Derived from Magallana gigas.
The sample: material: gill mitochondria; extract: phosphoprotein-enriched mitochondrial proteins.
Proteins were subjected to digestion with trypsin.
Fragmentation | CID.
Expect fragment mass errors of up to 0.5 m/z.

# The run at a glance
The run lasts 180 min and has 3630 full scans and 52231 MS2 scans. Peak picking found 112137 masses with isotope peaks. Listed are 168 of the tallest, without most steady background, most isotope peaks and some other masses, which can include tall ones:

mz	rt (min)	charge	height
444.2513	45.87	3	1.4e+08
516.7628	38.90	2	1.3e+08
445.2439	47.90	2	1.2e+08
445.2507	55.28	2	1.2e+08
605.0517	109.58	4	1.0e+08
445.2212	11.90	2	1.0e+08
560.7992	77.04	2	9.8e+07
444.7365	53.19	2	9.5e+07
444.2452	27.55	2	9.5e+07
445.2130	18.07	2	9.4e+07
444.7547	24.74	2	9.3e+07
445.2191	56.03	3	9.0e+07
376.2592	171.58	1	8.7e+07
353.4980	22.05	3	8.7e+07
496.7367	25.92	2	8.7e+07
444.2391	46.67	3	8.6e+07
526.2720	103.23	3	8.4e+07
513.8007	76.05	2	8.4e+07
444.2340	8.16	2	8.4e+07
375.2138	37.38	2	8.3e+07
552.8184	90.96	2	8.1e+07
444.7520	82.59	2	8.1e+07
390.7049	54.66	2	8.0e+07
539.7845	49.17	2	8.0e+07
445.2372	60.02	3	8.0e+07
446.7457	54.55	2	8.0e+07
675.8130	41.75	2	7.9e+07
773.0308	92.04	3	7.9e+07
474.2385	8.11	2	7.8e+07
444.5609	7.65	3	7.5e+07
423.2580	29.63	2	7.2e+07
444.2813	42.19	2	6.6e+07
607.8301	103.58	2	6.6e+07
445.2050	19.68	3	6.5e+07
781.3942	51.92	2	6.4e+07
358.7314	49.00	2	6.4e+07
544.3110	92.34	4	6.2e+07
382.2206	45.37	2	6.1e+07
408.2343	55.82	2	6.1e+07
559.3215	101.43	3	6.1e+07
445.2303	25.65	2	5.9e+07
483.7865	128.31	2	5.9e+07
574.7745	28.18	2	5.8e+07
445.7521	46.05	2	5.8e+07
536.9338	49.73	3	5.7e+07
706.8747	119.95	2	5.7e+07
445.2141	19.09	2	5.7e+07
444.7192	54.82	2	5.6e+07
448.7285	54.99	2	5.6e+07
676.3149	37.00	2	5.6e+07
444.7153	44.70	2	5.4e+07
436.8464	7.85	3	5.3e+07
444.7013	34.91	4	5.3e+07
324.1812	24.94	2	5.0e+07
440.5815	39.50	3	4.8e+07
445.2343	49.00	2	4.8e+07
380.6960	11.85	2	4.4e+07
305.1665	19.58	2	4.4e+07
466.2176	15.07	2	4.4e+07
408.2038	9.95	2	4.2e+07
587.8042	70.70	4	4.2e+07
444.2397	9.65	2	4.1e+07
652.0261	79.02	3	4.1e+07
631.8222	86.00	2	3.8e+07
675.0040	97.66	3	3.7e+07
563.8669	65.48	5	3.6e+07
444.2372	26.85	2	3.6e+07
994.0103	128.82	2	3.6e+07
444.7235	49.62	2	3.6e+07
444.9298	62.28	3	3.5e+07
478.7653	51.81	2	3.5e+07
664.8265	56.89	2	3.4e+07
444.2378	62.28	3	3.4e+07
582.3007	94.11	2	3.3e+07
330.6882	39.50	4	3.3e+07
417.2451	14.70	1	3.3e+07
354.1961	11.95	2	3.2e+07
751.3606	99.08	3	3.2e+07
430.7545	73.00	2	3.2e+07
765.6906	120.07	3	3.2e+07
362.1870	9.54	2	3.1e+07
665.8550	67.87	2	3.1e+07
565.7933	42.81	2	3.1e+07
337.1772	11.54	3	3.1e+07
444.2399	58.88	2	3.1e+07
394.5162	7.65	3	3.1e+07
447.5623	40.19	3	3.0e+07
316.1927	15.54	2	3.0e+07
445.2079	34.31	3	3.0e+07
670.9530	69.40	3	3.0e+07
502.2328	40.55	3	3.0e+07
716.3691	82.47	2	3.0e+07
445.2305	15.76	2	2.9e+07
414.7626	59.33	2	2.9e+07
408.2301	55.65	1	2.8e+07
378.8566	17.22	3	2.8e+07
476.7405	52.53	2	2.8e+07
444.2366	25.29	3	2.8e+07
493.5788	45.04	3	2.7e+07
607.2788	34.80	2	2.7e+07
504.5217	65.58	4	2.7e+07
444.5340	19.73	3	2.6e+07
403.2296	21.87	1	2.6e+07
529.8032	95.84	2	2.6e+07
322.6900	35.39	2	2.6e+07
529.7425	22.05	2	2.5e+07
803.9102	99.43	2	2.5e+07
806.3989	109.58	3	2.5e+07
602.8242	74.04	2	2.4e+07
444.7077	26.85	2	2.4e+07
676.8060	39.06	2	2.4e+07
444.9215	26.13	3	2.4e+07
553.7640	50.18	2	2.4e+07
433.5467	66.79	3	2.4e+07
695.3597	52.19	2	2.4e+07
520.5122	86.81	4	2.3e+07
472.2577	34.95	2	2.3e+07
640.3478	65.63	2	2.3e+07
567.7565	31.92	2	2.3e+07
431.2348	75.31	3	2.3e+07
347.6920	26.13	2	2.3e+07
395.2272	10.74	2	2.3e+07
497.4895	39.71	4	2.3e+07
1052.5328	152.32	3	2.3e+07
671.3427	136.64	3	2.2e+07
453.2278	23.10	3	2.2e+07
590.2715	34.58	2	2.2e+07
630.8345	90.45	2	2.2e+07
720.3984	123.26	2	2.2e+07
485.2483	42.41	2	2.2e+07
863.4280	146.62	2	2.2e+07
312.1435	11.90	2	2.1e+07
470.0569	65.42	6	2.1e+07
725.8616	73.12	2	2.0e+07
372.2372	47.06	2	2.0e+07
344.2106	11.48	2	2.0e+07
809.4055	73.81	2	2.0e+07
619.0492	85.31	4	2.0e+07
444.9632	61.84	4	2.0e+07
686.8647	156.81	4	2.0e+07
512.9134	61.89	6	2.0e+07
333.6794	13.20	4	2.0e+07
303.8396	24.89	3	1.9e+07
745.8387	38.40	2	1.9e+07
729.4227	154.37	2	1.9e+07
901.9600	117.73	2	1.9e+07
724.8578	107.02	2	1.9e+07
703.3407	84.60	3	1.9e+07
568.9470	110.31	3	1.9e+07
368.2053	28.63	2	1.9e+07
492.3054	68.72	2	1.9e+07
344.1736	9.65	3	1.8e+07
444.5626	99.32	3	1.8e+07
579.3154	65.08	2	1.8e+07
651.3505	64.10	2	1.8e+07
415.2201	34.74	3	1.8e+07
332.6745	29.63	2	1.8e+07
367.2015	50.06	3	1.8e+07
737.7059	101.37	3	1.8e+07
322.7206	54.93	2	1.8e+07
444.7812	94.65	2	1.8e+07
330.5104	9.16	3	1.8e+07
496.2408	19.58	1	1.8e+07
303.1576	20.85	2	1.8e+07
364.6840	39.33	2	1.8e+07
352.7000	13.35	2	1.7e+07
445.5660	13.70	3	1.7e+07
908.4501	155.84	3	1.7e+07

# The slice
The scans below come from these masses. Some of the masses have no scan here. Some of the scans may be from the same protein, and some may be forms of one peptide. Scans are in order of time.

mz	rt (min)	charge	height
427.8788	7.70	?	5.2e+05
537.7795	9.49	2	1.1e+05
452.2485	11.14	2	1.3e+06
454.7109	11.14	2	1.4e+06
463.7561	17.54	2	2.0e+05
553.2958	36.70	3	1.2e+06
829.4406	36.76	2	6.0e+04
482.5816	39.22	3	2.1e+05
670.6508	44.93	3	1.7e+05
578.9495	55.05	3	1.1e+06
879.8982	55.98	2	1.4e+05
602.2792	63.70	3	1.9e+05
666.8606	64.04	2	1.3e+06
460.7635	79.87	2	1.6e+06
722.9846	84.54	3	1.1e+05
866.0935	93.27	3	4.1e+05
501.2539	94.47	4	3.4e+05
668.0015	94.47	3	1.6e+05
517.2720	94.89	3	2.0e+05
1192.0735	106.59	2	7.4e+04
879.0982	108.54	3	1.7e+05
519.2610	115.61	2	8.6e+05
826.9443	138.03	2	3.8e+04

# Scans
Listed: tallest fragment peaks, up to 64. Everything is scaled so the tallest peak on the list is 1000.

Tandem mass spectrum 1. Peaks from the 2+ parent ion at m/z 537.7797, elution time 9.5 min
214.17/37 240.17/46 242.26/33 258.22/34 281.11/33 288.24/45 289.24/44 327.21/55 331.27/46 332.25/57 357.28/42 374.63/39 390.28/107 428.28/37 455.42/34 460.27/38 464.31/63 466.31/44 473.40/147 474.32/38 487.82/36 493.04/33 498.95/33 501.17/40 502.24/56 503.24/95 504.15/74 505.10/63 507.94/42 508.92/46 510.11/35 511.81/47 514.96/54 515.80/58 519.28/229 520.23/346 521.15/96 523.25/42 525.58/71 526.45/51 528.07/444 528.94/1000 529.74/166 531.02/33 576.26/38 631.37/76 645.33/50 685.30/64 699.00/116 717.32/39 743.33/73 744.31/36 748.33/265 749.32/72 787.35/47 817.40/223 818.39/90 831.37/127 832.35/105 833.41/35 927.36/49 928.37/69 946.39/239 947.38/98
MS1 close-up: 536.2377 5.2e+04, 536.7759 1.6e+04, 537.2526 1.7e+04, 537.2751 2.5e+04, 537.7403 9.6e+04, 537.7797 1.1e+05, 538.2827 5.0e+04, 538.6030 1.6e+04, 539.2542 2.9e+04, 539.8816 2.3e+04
Assigned peaks:
214.17: y2-H2O
240.17: b2-H2O
258.22: b2
390.28: y4
503.24: y5
528.94: parent-H2O(2+)
631.37: y6
685.30: b6
743.33: y7-NH3
744.31: y7-NH3 isotope
817.40: y8
818.39: y8 isotope
928.37: y9-H2O
946.39: y9
947.38: y9 isotope
Call: KEGEQITGGR
Match confidence: confident

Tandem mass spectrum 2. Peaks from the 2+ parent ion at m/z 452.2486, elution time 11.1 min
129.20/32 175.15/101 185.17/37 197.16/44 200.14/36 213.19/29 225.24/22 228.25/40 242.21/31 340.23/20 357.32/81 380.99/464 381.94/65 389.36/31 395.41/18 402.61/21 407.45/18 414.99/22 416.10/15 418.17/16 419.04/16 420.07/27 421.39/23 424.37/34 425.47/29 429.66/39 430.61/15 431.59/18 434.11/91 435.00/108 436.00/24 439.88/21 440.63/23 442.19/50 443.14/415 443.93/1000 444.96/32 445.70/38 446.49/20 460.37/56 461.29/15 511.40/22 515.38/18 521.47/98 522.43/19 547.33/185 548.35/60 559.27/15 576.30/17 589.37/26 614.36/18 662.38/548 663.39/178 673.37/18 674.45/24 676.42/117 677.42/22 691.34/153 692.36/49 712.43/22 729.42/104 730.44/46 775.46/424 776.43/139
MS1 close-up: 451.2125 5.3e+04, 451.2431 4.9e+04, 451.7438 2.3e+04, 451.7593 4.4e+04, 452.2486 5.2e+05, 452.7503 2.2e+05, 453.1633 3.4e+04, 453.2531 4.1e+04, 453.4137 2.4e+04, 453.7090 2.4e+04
Assigned peaks:
175.15: y1
225.24: b2-NH3
242.21: b2
357.32: b3
389.36: y3
443.14: parent-H2O(2+)
460.37: y4
461.29: y4 isotope
515.38: b5
547.33: y5
548.35: y5 isotope
614.36: b6
662.38: y6
663.39: y6 isotope
712.43: b7-NH3
729.42: b7
730.44: b7 isotope
775.46: y7
776.43: y7 isotope
Call: KIDSAVDR
Match confidence: confident

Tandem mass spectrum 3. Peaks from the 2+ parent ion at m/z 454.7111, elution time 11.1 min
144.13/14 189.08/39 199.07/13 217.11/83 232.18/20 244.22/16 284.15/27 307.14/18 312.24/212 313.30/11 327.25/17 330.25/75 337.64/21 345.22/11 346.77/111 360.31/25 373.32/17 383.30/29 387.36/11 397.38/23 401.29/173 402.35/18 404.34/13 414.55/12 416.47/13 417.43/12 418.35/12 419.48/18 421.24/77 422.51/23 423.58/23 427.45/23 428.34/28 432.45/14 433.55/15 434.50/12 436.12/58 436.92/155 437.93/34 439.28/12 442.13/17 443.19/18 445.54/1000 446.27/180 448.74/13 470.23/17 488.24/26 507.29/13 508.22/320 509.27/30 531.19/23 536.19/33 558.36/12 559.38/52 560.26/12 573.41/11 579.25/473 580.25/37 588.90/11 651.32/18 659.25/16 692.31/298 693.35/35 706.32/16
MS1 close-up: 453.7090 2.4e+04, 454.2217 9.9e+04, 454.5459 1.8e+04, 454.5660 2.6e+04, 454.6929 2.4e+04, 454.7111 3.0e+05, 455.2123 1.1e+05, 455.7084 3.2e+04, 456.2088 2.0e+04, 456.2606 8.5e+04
Assigned peaks: nothing assigned
Call: unidentified

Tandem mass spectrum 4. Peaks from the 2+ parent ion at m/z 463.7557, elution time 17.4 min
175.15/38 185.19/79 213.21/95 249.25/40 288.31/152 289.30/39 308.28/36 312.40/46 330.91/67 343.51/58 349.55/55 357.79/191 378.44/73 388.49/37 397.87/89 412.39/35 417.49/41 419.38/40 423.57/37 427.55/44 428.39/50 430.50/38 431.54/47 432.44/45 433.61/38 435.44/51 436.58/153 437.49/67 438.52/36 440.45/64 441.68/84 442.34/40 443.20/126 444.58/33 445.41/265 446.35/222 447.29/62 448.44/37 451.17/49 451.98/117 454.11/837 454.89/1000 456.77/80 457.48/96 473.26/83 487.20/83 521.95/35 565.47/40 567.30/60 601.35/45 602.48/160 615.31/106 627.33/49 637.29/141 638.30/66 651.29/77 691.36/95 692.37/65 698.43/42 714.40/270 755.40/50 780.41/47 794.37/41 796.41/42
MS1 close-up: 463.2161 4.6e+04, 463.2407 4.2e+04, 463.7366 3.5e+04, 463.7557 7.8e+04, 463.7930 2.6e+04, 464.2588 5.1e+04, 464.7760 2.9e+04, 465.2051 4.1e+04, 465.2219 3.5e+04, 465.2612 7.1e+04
Assigned peaks: nothing assigned
Call: not identified

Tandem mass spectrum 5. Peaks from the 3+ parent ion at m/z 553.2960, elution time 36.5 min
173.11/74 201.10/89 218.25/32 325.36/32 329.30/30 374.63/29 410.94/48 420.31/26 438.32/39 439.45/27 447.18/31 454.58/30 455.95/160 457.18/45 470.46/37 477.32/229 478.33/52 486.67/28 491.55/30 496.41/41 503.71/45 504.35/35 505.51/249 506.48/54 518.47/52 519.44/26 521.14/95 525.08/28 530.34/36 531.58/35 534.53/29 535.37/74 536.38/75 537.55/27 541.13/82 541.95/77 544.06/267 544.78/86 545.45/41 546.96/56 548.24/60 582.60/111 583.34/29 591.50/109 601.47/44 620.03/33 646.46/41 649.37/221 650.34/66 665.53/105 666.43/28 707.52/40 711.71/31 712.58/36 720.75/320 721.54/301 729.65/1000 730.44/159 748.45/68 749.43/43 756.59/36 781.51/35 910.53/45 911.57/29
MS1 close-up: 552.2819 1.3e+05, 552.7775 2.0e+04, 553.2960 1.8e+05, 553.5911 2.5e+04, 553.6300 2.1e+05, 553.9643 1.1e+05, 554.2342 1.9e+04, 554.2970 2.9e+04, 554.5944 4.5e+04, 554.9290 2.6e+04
Assigned peaks:
201.10: b2
218.25: y2
329.30: b3
420.31: y4
455.95: b9(2+)
477.32: y5
478.33: y5 isotope
505.51: b10(2+)
530.34: y6-H2O
536.38: b5-H2O
537.55: b5-H2O isotope
544.06: y12-H2O(2+)
548.24: y6
582.60: b12-H2O(2+)
591.50: b12(2+)
601.47: y13(2+)
620.03: b13(2+)
649.37: y7
665.53: y14(2+)
720.75: b15(2+)
729.65: y15(2+)
748.45: y8
781.51: b8
910.53: b9
911.57: b9 isotope
Call: TVQKPGGLEVTAGSDAK
Match confidence: confident

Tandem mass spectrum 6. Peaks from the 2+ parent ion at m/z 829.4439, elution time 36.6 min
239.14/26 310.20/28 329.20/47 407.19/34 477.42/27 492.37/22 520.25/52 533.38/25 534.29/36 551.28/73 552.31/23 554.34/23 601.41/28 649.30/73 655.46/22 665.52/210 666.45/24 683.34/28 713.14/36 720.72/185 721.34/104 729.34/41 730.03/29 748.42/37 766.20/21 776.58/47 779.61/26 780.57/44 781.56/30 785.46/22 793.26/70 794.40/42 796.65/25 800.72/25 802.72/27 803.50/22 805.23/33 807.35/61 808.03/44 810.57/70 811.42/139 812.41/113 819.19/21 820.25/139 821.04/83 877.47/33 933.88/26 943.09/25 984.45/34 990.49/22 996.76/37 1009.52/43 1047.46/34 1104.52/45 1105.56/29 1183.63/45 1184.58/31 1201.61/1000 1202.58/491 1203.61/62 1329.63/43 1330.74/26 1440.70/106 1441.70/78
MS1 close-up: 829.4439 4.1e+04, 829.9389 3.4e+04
The same neutral mass as scan 5, in a different charge state and at about the same time. The peaks in common include scan 5's b3, y7, y8, y13(2+), y14(2+) and y15(2+).
Assigned peaks:
329.20: b3
554.34: b5
601.41: y13(2+)
649.30: y7
665.52: y14(2+)
729.34: y15(2+)
748.42: y8
820.25: parent-H2O(2+)
877.47: y9
990.49: y10
1009.52: b10
1047.46: y11
1104.52: y12
1105.56: y12 isotope
1183.63: y13-H2O
1201.61: y13
1202.58: y13 isotope
1329.63: y14
1330.74: y14 isotope
1440.70: b15
1441.70: b15 isotope
Call: TVQKPGGLEVTAGSDAK
Match confidence: confident

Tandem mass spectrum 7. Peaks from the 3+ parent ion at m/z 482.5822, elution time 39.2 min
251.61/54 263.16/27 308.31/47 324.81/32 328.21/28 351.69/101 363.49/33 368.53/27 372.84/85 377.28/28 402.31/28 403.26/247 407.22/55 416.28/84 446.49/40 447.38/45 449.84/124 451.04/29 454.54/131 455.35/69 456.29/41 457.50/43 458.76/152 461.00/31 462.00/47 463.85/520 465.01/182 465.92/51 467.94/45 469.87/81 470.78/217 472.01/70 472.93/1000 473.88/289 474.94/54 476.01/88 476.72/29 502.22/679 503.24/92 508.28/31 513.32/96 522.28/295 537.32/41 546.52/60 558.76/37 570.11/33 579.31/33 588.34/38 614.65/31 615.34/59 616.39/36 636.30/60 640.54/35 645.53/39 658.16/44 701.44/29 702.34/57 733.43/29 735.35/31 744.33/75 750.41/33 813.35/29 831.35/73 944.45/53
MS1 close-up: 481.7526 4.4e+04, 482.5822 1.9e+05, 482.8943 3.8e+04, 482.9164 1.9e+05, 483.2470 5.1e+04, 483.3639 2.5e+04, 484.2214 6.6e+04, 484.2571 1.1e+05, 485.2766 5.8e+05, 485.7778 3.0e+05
Assigned peaks:
351.69: y6(2+)
372.84: b6(2+)
403.26: y3
416.28: b7(2+) or y7(2+)
463.85: b8-H2O(2+)
472.93: b8(2+)
502.22: y4
503.24: y4 isotope
513.32: b9-H2O(2+)
522.28: b9(2+) or y9-H2O(2+)
579.31: b10(2+)
636.30: b11(2+)
702.34: y6
744.33: b6
944.45: b8
Call: LRDETESIVNNR
Match confidence: confident

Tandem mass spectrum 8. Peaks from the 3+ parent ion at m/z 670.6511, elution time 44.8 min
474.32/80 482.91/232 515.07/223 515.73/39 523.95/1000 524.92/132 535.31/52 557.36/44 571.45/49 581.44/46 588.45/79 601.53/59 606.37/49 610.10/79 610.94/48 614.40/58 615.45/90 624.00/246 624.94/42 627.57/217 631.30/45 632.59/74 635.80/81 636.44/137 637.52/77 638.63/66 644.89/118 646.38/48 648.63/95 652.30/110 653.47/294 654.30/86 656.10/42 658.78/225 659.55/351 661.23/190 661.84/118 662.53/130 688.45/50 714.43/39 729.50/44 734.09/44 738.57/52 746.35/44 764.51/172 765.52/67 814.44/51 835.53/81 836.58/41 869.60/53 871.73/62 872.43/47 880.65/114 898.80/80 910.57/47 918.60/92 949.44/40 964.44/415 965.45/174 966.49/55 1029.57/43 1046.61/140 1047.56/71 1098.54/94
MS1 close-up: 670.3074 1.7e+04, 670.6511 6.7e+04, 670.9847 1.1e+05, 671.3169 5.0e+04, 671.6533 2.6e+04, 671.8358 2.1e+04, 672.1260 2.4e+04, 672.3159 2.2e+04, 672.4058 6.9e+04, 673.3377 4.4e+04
Assigned peaks:
482.91: b9(2+)
515.07: y9-H2O(2+)
523.95: y9(2+)
535.31: y4
581.44: y10(2+)
588.45: b11(2+)
610.10: y11(2+)
624.00: b12(2+)
636.44: y5
646.38: b6-H2O
738.57: b14(2+)
764.51: y6
765.52: y6 isotope
835.53: y7
836.58: y7 isotope
880.65: y16(2+)
918.60: b17(2+)
964.44: b9
965.45: b9 isotope
1046.61: y9
1047.56: y9 isotope
Call: LHPDSNQGDPNAQTNFVR
Match confidence: confident

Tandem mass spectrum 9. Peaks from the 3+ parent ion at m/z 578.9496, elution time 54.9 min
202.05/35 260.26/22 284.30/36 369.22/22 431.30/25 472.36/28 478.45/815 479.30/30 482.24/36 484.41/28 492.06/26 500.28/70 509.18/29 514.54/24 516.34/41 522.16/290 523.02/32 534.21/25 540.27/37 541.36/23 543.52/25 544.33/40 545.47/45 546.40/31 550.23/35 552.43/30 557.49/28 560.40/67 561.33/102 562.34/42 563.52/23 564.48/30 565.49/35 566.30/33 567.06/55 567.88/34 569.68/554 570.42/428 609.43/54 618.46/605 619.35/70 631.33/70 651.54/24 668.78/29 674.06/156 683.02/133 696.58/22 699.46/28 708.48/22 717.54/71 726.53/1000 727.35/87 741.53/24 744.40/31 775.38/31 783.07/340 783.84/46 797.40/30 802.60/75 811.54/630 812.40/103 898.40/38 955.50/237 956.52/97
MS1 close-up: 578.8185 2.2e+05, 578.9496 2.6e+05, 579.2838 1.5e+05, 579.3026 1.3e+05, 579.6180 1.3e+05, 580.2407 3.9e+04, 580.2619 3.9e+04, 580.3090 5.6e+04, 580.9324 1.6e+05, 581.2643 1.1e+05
Assigned peaks:
284.30: b3
482.24: b5-H2O
500.28: b5
522.16: y13(3+)
569.68: y9(2+)
618.46: y10(2+)
674.06: y11-H2O(2+)
683.02: y11(2+)
726.53: y12(2+)
783.07: y13(2+)
811.54: y14(2+)
Call: IGISEPSYHTETVC[Propionamide]K
Match confidence: tentative

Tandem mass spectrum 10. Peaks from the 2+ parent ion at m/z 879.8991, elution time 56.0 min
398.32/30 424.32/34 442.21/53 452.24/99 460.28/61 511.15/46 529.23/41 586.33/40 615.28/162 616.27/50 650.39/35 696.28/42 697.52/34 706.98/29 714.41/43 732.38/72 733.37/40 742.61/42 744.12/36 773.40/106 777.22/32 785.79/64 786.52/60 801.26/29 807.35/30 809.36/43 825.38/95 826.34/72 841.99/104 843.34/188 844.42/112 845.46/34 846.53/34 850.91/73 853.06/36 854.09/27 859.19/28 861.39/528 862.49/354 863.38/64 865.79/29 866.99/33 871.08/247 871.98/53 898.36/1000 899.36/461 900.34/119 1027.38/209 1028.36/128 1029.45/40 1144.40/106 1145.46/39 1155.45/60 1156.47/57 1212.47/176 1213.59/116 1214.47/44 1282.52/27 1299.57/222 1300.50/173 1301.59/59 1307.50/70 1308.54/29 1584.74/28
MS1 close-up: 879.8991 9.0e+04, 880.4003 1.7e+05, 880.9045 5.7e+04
Assigned peaks:
442.21: b5-H2O
452.24: y3
460.28: b5
529.23: b6-H2O
586.33: b7-H2O
615.28: y4
616.27: y4 isotope
650.39: y11(2+)
706.98: y12(2+)
714.41: b8-H2O
732.38: b8
733.37: b8 isotope
785.79: y14(2+)
801.26: y6
843.34: b9-H2O
844.42: b9-H2O isotope
861.39: b9
862.49: b9 isotope
871.08: parent-H2O(2+)
898.36: y7
899.36: y7 isotope
1027.38: y8
1028.36: y8 isotope
1144.40: b12
1145.46: b12 isotope
1155.45: y9
1212.47: y10
1213.59: y10 isotope
1282.52: y11-NH3
1299.57: y11
1300.50: y11 isotope
1307.50: b13
1308.54: b13 isotope
1584.74: b15
Call: STSALSGQEPGEYNYR
Match confidence: confident

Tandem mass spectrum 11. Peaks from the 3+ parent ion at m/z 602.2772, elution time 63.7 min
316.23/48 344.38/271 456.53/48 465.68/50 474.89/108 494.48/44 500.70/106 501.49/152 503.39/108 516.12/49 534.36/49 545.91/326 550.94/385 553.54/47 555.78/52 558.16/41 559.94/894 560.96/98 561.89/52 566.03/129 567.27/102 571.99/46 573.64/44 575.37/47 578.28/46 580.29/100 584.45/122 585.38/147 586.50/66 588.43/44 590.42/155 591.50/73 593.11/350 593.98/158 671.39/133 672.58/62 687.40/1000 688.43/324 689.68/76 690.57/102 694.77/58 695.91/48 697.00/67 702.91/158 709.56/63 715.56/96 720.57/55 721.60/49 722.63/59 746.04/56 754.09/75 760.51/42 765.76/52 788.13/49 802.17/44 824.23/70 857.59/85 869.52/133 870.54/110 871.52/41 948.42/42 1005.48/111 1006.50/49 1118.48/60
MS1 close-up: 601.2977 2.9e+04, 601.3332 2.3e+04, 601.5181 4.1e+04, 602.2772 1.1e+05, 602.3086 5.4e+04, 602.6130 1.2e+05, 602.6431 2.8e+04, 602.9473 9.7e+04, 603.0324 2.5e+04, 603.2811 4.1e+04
Assigned peaks:
344.38: y5(2+)
474.89: b8(2+)
503.39: b9(2+)
550.94: b10-H2O(2+)
559.94: b10(2+)
585.38: b5-H2O
586.50: b5-H2O isotope
590.42: y4
591.50: y4 isotope
593.11: y10-H2O(2+)
687.40: y5
688.43: y5 isotope
788.13: y13(2+)
857.59: y7
948.42: b8
1005.48: b9
1006.50: b9 isotope
1118.48: b10
Call: TEKDEDTEGIPQWEK
Match confidence: confident

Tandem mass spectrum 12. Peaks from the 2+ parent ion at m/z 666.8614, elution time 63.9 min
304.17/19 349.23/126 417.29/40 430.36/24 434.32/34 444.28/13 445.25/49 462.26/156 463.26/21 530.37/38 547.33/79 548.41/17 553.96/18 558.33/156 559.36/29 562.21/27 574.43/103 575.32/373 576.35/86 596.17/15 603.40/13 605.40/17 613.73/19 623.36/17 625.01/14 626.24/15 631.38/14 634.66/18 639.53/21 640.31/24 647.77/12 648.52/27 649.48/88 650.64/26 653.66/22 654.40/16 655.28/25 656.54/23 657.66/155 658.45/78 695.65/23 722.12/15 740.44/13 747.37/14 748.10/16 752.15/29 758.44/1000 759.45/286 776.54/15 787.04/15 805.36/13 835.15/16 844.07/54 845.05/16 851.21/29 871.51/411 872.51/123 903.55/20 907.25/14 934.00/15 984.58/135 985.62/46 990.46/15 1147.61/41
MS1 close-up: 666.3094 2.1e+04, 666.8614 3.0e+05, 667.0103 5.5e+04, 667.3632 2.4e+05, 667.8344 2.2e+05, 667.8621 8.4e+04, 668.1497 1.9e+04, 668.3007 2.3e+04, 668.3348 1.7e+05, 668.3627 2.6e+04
Assigned peaks:
349.23: b3
430.36: y4
434.32: a4
445.25: b4-NH3
462.26: b4
463.26: b4 isotope
547.33: a5
558.33: b5-NH3
559.36: b5-NH3 isotope
574.43: y6 or y11(2+)
575.32: b5
576.35: b5 isotope
655.28: b6-NH3
657.66: parent-H2O(2+)
758.44: y8
759.45: b7
871.51: y9
872.51: y9 isotope
984.58: y10
985.62: y10 isotope
1147.61: y11
Call: ANYILPSGSSPVK
Match confidence: confident

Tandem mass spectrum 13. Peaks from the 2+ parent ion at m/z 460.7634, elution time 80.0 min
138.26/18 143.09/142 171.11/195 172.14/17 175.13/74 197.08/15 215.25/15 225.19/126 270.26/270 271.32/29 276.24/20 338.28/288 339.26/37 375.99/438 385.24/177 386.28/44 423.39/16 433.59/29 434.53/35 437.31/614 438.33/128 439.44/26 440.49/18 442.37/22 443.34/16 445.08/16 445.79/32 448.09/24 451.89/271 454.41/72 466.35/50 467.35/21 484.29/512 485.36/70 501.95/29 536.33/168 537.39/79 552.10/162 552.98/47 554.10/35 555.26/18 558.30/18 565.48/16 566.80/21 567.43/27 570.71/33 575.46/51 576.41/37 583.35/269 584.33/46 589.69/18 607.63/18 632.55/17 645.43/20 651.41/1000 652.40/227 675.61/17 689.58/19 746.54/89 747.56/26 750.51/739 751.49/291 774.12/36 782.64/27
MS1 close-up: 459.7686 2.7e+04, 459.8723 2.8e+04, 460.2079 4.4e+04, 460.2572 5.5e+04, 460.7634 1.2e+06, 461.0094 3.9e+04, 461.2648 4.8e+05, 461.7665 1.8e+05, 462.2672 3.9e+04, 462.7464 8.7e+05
Assigned peaks:
143.09: a2
171.11: b2
175.13: y1
270.26: b3
338.28: y2
375.99: y6(2+)
385.24: b4
386.28: b4 isotope
437.31: y3
438.33: y3 isotope
451.89: parent-H2O(2+)
466.35: b5-H2O
467.35: b5-H2O isotope
484.29: b5
485.36: b5 isotope
536.33: y4
537.39: y4 isotope
583.35: b6
584.33: b6 isotope
651.41: y5
652.40: y5 isotope
746.54: b7
747.56: b7 isotope
750.51: y6
751.49: y6 isotope
Call: GLVDVVYR
Match confidence: confident

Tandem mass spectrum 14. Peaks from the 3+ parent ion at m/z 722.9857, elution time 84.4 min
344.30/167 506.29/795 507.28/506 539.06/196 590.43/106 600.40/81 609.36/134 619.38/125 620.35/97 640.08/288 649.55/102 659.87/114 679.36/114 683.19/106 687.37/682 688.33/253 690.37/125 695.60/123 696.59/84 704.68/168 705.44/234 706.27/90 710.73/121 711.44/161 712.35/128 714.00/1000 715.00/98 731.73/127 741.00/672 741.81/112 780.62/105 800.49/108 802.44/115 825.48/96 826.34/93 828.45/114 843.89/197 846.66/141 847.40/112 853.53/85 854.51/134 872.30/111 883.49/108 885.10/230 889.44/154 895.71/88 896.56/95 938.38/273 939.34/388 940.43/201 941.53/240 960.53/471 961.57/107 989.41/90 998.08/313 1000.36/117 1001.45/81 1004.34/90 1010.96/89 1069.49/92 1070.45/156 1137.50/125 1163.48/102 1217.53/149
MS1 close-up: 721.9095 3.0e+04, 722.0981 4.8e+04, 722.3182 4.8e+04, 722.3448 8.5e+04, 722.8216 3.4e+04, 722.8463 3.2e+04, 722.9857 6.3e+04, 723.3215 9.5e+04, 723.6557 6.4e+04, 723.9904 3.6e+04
Assigned peaks:
344.30: y6(2+)
590.43: y5 or y15(3+)
640.08: b11(2+)
687.37: y6
688.33: y6 isotope
741.00: b13(2+)
802.44: y7
853.53: b8
885.10: y15(2+)
889.44: y8
941.53: y16(2+)
998.08: y17(2+)
1000.36: b9
1001.45: b9 isotope
1004.34: y9
1010.96: b18(2+)
1163.48: b10
Call: TALISDHDFYDSDPDAQEK
Match confidence: confident

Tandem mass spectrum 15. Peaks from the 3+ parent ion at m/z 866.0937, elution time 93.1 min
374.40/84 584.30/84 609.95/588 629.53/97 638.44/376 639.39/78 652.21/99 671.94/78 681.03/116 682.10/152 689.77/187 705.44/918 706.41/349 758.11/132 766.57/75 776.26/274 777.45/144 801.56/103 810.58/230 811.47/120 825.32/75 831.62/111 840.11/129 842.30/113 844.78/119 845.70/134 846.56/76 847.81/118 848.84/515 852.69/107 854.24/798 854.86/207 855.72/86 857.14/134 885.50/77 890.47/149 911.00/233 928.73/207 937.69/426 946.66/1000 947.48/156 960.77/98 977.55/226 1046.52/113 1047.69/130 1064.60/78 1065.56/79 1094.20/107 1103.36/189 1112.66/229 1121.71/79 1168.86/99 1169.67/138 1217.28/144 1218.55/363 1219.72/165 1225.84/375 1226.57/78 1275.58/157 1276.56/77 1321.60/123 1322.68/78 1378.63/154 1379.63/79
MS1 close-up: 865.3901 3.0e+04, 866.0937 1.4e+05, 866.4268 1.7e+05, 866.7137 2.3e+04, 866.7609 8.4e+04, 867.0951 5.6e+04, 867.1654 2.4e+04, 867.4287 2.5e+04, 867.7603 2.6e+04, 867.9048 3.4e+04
Assigned peaks:
609.95: y12(2+)
638.44: y13(2+)
682.10: y14(2+)
689.77: b14(2+)
705.44: y6
706.41: y6 isotope
776.26: y7 or y16(2+)
801.56: b17-H2O(2+)
810.58: b17(2+)
854.24: b18(2+)
890.47: y8
911.00: b19(2+)
937.69: b20-H2O(2+)
946.66: b20(2+)
977.55: y9
1046.52: b10
1064.60: y10
1121.71: y11
1218.55: y12
1219.72: y12 isotope
1225.84: b25(2+)
1275.58: y13
1276.56: y13 isotope
1321.60: b13
1322.68: b13 isotope
1378.63: b14
1379.63: b14 isotope
Call: GRGEVSFIEASTSGPGSSNAPSFNIK
Match confidence: confident

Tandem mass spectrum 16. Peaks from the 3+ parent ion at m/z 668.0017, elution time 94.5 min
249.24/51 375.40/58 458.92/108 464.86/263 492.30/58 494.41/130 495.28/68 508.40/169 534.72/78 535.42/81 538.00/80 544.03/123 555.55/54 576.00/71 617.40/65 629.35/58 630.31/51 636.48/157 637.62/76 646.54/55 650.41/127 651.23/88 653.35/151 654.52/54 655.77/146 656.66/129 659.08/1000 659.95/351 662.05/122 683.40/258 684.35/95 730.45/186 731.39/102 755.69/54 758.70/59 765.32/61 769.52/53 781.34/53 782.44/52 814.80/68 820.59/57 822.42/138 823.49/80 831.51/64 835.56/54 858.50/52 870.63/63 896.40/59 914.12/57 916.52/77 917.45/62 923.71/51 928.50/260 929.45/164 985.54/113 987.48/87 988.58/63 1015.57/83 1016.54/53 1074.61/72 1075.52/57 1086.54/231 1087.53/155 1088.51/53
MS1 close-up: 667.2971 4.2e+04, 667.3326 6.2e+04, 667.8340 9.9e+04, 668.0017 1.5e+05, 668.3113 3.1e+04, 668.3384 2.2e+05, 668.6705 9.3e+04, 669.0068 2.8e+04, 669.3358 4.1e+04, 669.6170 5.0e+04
Assigned peaks:
458.92: b7(2+)
464.86: y8(2+)
492.30: y4
494.41: b8(2+)
508.40: y9(2+)
538.00: b9(2+)
544.03: y10(2+)
617.40: b5
629.35: y5
662.05: parent-H2O(3+)
730.45: b6
731.39: b6 isotope
831.51: y7
916.52: b7
923.71: y16(2+)
928.50: y8
929.45: y8 isotope
987.48: b8
988.58: b8 isotope
1015.57: y9
1016.54: y9 isotope
1074.61: b9
1075.52: b9 isotope
1086.54: y10
1087.53: y10 isotope
Call: RPAEYLWASPSDHFGLR
Match confidence: confident

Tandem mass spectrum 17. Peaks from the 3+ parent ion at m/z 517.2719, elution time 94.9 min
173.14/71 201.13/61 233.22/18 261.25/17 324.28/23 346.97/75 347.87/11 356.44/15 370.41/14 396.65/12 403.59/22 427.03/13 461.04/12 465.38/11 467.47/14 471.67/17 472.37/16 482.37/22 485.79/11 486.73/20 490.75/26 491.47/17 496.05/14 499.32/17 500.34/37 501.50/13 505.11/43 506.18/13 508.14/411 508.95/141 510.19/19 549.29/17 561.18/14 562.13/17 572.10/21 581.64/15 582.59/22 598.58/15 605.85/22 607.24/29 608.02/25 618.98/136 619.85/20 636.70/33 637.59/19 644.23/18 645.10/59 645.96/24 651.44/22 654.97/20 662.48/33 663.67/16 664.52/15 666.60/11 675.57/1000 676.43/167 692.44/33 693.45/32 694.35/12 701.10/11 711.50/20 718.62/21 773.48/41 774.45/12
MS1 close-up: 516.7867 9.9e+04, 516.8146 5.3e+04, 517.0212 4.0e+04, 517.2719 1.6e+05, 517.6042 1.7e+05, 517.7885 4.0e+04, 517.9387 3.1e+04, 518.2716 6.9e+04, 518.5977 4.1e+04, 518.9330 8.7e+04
Assigned peaks: nothing assigned
Call: unassigned

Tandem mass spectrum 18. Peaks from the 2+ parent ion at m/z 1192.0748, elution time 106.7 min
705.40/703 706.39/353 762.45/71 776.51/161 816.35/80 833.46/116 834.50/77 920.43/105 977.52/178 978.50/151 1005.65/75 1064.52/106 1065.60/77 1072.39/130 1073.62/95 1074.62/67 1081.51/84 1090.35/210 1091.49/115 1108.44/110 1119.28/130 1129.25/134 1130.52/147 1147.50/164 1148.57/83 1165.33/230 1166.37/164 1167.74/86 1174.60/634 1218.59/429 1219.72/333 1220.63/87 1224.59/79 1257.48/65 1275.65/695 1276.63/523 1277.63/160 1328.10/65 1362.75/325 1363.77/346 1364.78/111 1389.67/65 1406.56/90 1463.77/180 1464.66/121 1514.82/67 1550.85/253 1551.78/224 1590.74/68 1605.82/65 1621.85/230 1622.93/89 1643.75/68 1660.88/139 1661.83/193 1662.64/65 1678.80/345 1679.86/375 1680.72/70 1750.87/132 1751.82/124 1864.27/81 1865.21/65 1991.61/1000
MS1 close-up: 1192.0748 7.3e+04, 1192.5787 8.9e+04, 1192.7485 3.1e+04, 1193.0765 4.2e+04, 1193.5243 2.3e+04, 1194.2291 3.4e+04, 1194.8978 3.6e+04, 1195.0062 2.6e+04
Compared with scan 15, the neutral mass is about 213.12 Da lighter. Recurring here: scan 15's y6, y9, y10, y12 and y13. Shifted by that mass: scan 15's b10 to 833.46 (b8 here), b13 to 1108.44 (b11 here).
Assigned peaks:
705.40: y6
706.39: y6 isotope
762.45: b7
776.51: y7
833.46: b8
834.50: b8 isotope
920.43: b9
977.52: y9
1064.52: y10
1065.60: y10 isotope
1108.44: b11
1147.50: b12-H2O
1148.57: b12-H2O isotope
1218.59: y12
1219.72: y12 isotope
1275.65: y13
1276.63: y13 isotope
1362.75: y14
1363.77: y14 isotope
1389.67: b15-NH3
1406.56: b15
1463.77: y15
1464.66: y15 isotope
1550.85: y16
1551.78: y16 isotope
1590.74: b17-NH3
1621.85: y17
1622.93: y17 isotope
1660.88: b18-H2O
1661.83: b18-NH3
1662.64: b18-NH3 isotope
1678.80: b18
1679.86: b18 isotope
1750.87: y18
1751.82: y18 isotope
Call: GEVSFIEASTSGPGSSNAPSFNIK
Match confidence: confident

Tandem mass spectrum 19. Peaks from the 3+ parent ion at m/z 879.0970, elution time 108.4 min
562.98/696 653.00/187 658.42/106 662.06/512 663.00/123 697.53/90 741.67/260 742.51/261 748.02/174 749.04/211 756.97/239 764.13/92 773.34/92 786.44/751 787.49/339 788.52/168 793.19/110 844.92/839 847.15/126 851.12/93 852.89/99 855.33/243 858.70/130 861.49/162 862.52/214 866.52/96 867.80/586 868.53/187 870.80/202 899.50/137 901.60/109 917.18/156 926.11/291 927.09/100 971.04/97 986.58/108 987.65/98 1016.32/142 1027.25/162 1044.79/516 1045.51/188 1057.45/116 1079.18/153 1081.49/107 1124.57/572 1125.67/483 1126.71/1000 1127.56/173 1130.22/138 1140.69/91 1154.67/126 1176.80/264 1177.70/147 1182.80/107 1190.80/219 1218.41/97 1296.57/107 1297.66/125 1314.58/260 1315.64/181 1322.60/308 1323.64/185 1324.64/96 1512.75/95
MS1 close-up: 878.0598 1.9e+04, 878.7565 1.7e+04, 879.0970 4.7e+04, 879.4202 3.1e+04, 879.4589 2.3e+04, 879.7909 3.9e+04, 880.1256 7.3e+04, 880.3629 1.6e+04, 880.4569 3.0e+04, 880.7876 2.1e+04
Assigned peaks: nothing assigned
Call: no peptide assigned

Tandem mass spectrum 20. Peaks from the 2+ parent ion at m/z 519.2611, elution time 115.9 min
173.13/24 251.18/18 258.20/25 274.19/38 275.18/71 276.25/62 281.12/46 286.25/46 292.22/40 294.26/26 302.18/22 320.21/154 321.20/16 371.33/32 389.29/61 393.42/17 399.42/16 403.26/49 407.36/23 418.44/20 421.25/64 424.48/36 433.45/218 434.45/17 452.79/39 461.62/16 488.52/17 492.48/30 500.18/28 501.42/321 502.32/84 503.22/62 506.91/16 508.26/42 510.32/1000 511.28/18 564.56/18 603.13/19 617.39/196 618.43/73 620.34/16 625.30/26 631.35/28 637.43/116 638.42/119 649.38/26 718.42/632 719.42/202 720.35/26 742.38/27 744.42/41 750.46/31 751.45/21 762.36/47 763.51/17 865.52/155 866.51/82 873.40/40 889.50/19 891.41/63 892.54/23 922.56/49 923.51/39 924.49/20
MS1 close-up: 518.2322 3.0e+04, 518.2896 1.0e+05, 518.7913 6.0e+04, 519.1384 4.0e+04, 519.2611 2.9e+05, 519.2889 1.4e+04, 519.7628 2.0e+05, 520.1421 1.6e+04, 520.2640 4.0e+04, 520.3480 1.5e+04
Assigned peaks:
173.13: b2
258.20: y2-H2O
292.22: a3
302.18: b3-H2O
320.21: b3
371.33: y3-H2O
389.29: y3
403.26: b4-H2O
421.25: b4
433.45: y7(2+)
502.32: y4
508.26: a5
510.32: parent-H2O(2+)
617.39: y5
618.43: y5 isotope
631.35: b6-H2O
649.38: b6
718.42: y6
719.42: y6 isotope
744.42: b7-H2O
762.36: b7
763.51: b7 isotope
865.52: y7
866.51: y7 isotope
873.40: b8-H2O
891.41: b8
892.54: b8 isotope
922.56: y8
Call: N[Deamidated]GFTDLLEK
Match confidence: confident

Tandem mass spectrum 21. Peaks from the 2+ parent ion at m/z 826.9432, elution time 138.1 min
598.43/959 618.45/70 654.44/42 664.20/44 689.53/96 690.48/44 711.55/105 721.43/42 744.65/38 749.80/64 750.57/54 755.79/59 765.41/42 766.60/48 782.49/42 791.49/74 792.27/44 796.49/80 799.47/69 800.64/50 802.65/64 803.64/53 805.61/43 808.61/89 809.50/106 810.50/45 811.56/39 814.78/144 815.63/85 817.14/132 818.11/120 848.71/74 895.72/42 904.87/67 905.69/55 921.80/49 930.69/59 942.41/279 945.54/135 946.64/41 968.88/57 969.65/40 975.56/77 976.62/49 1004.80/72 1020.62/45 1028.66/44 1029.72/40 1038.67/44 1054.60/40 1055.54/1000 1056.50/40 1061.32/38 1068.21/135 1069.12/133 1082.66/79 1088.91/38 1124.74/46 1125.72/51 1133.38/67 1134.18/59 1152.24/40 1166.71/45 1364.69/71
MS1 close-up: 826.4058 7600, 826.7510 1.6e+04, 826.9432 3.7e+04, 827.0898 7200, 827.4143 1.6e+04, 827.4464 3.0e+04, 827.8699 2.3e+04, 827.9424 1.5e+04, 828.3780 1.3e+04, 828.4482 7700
Assigned peaks:
598.43: y5
711.55: y6
942.41: b9
1055.54: b10
1056.50: b10 isotope
1364.69: b13
Call: [Acetyl]-AGNVGMEQLIPIVNR
Match confidence: fairly confident

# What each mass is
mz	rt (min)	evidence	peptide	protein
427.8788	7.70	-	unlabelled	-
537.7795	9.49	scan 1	KEGEQITGGR	Neuroglian (A0A8W8M0R5)
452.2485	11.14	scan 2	KIDSAVDR	Receptor expression-enhancing protein (A0A8W8HL13)
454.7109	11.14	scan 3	unlabelled	-
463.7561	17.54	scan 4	unlabelled	-
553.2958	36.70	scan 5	TVQKPGGLEVTAGSDAK	Neuroglian (A0A8W8M0R5)
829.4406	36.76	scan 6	TVQKPGGLEVTAGSDAK	Neuroglian (A0A8W8M0R5)
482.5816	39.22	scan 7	LRDETESIVNNR	Dynamin (A0A8W8LHN7)
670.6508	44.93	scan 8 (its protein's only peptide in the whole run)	LHPDSNQGDPNAQTNFVR	Nephrocystin-1 (K1PVN7) (rests on one peptide)
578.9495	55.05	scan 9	IGISEPSYHTETVC[Propionamide]K (uncertain)	Neuroglian (A0A8W8M0R5), if the peptide is right
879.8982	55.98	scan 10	STSALSGQEPGEYNYR	Neuroglian (A0A8W8M0R5)
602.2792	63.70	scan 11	TEKDEDTEGIPQWEK	BSD domain-containing protein (A0A8W8J8Y7)
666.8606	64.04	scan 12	ANYILPSGSSPVK	Neuroglian (A0A8W8M0R5)
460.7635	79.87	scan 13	GLVDVVYR	Cytochrome b-c1 complex subunit 9 (K1QVJ4)
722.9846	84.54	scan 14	TALISDHDFYDSDPDAQEK	Guanylate cyclase (A0A8W8KH12)
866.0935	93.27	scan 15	GRGEVSFIEASTSGPGSSNAPSFNIK	Neuroglian (A0A8W8M0R5)
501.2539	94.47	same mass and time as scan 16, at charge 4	RPAEYLWASPSDHFGLR	Neuroglian (A0A8W8M0R5)
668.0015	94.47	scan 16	RPAEYLWASPSDHFGLR	Neuroglian (A0A8W8M0R5)
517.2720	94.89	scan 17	unlabelled	-
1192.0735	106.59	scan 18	GEVSFIEASTSGPGSSNAPSFNIK	Neuroglian (A0A8W8M0R5)
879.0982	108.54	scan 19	unlabelled	-
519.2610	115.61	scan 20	N[Deamidated]GFTDLLEK	Receptor expression-enhancing protein (A0A8W8HL13)
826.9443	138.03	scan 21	[Acetyl]-AGNVGMEQLIPIVNR	Dynamin (A0A8W8LHN7)

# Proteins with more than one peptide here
- Scans 1, 5, 6, 10, 12, 15, 16 and 18: 7 peptides of Neuroglian (A0A8W8M0R5, Magallana gigas). These scans cover residues 311-340, 551-560, 607-623, 1122-1147 and 1283-1298 of its 1494 residues. Scan 9 may belong here too.
- Scans 2 and 20: 2 peptides of Receptor expression-enhancing protein (A0A8W8HL13, Magallana gigas). These scans cover residues 24-32 and 158-165 of its 212 residues.
- Scans 7 and 21: 2 peptides of Dynamin (A0A8W8LHN7, Magallana gigas). These scans cover residues 2-16 and 453-464 of its 891 residues.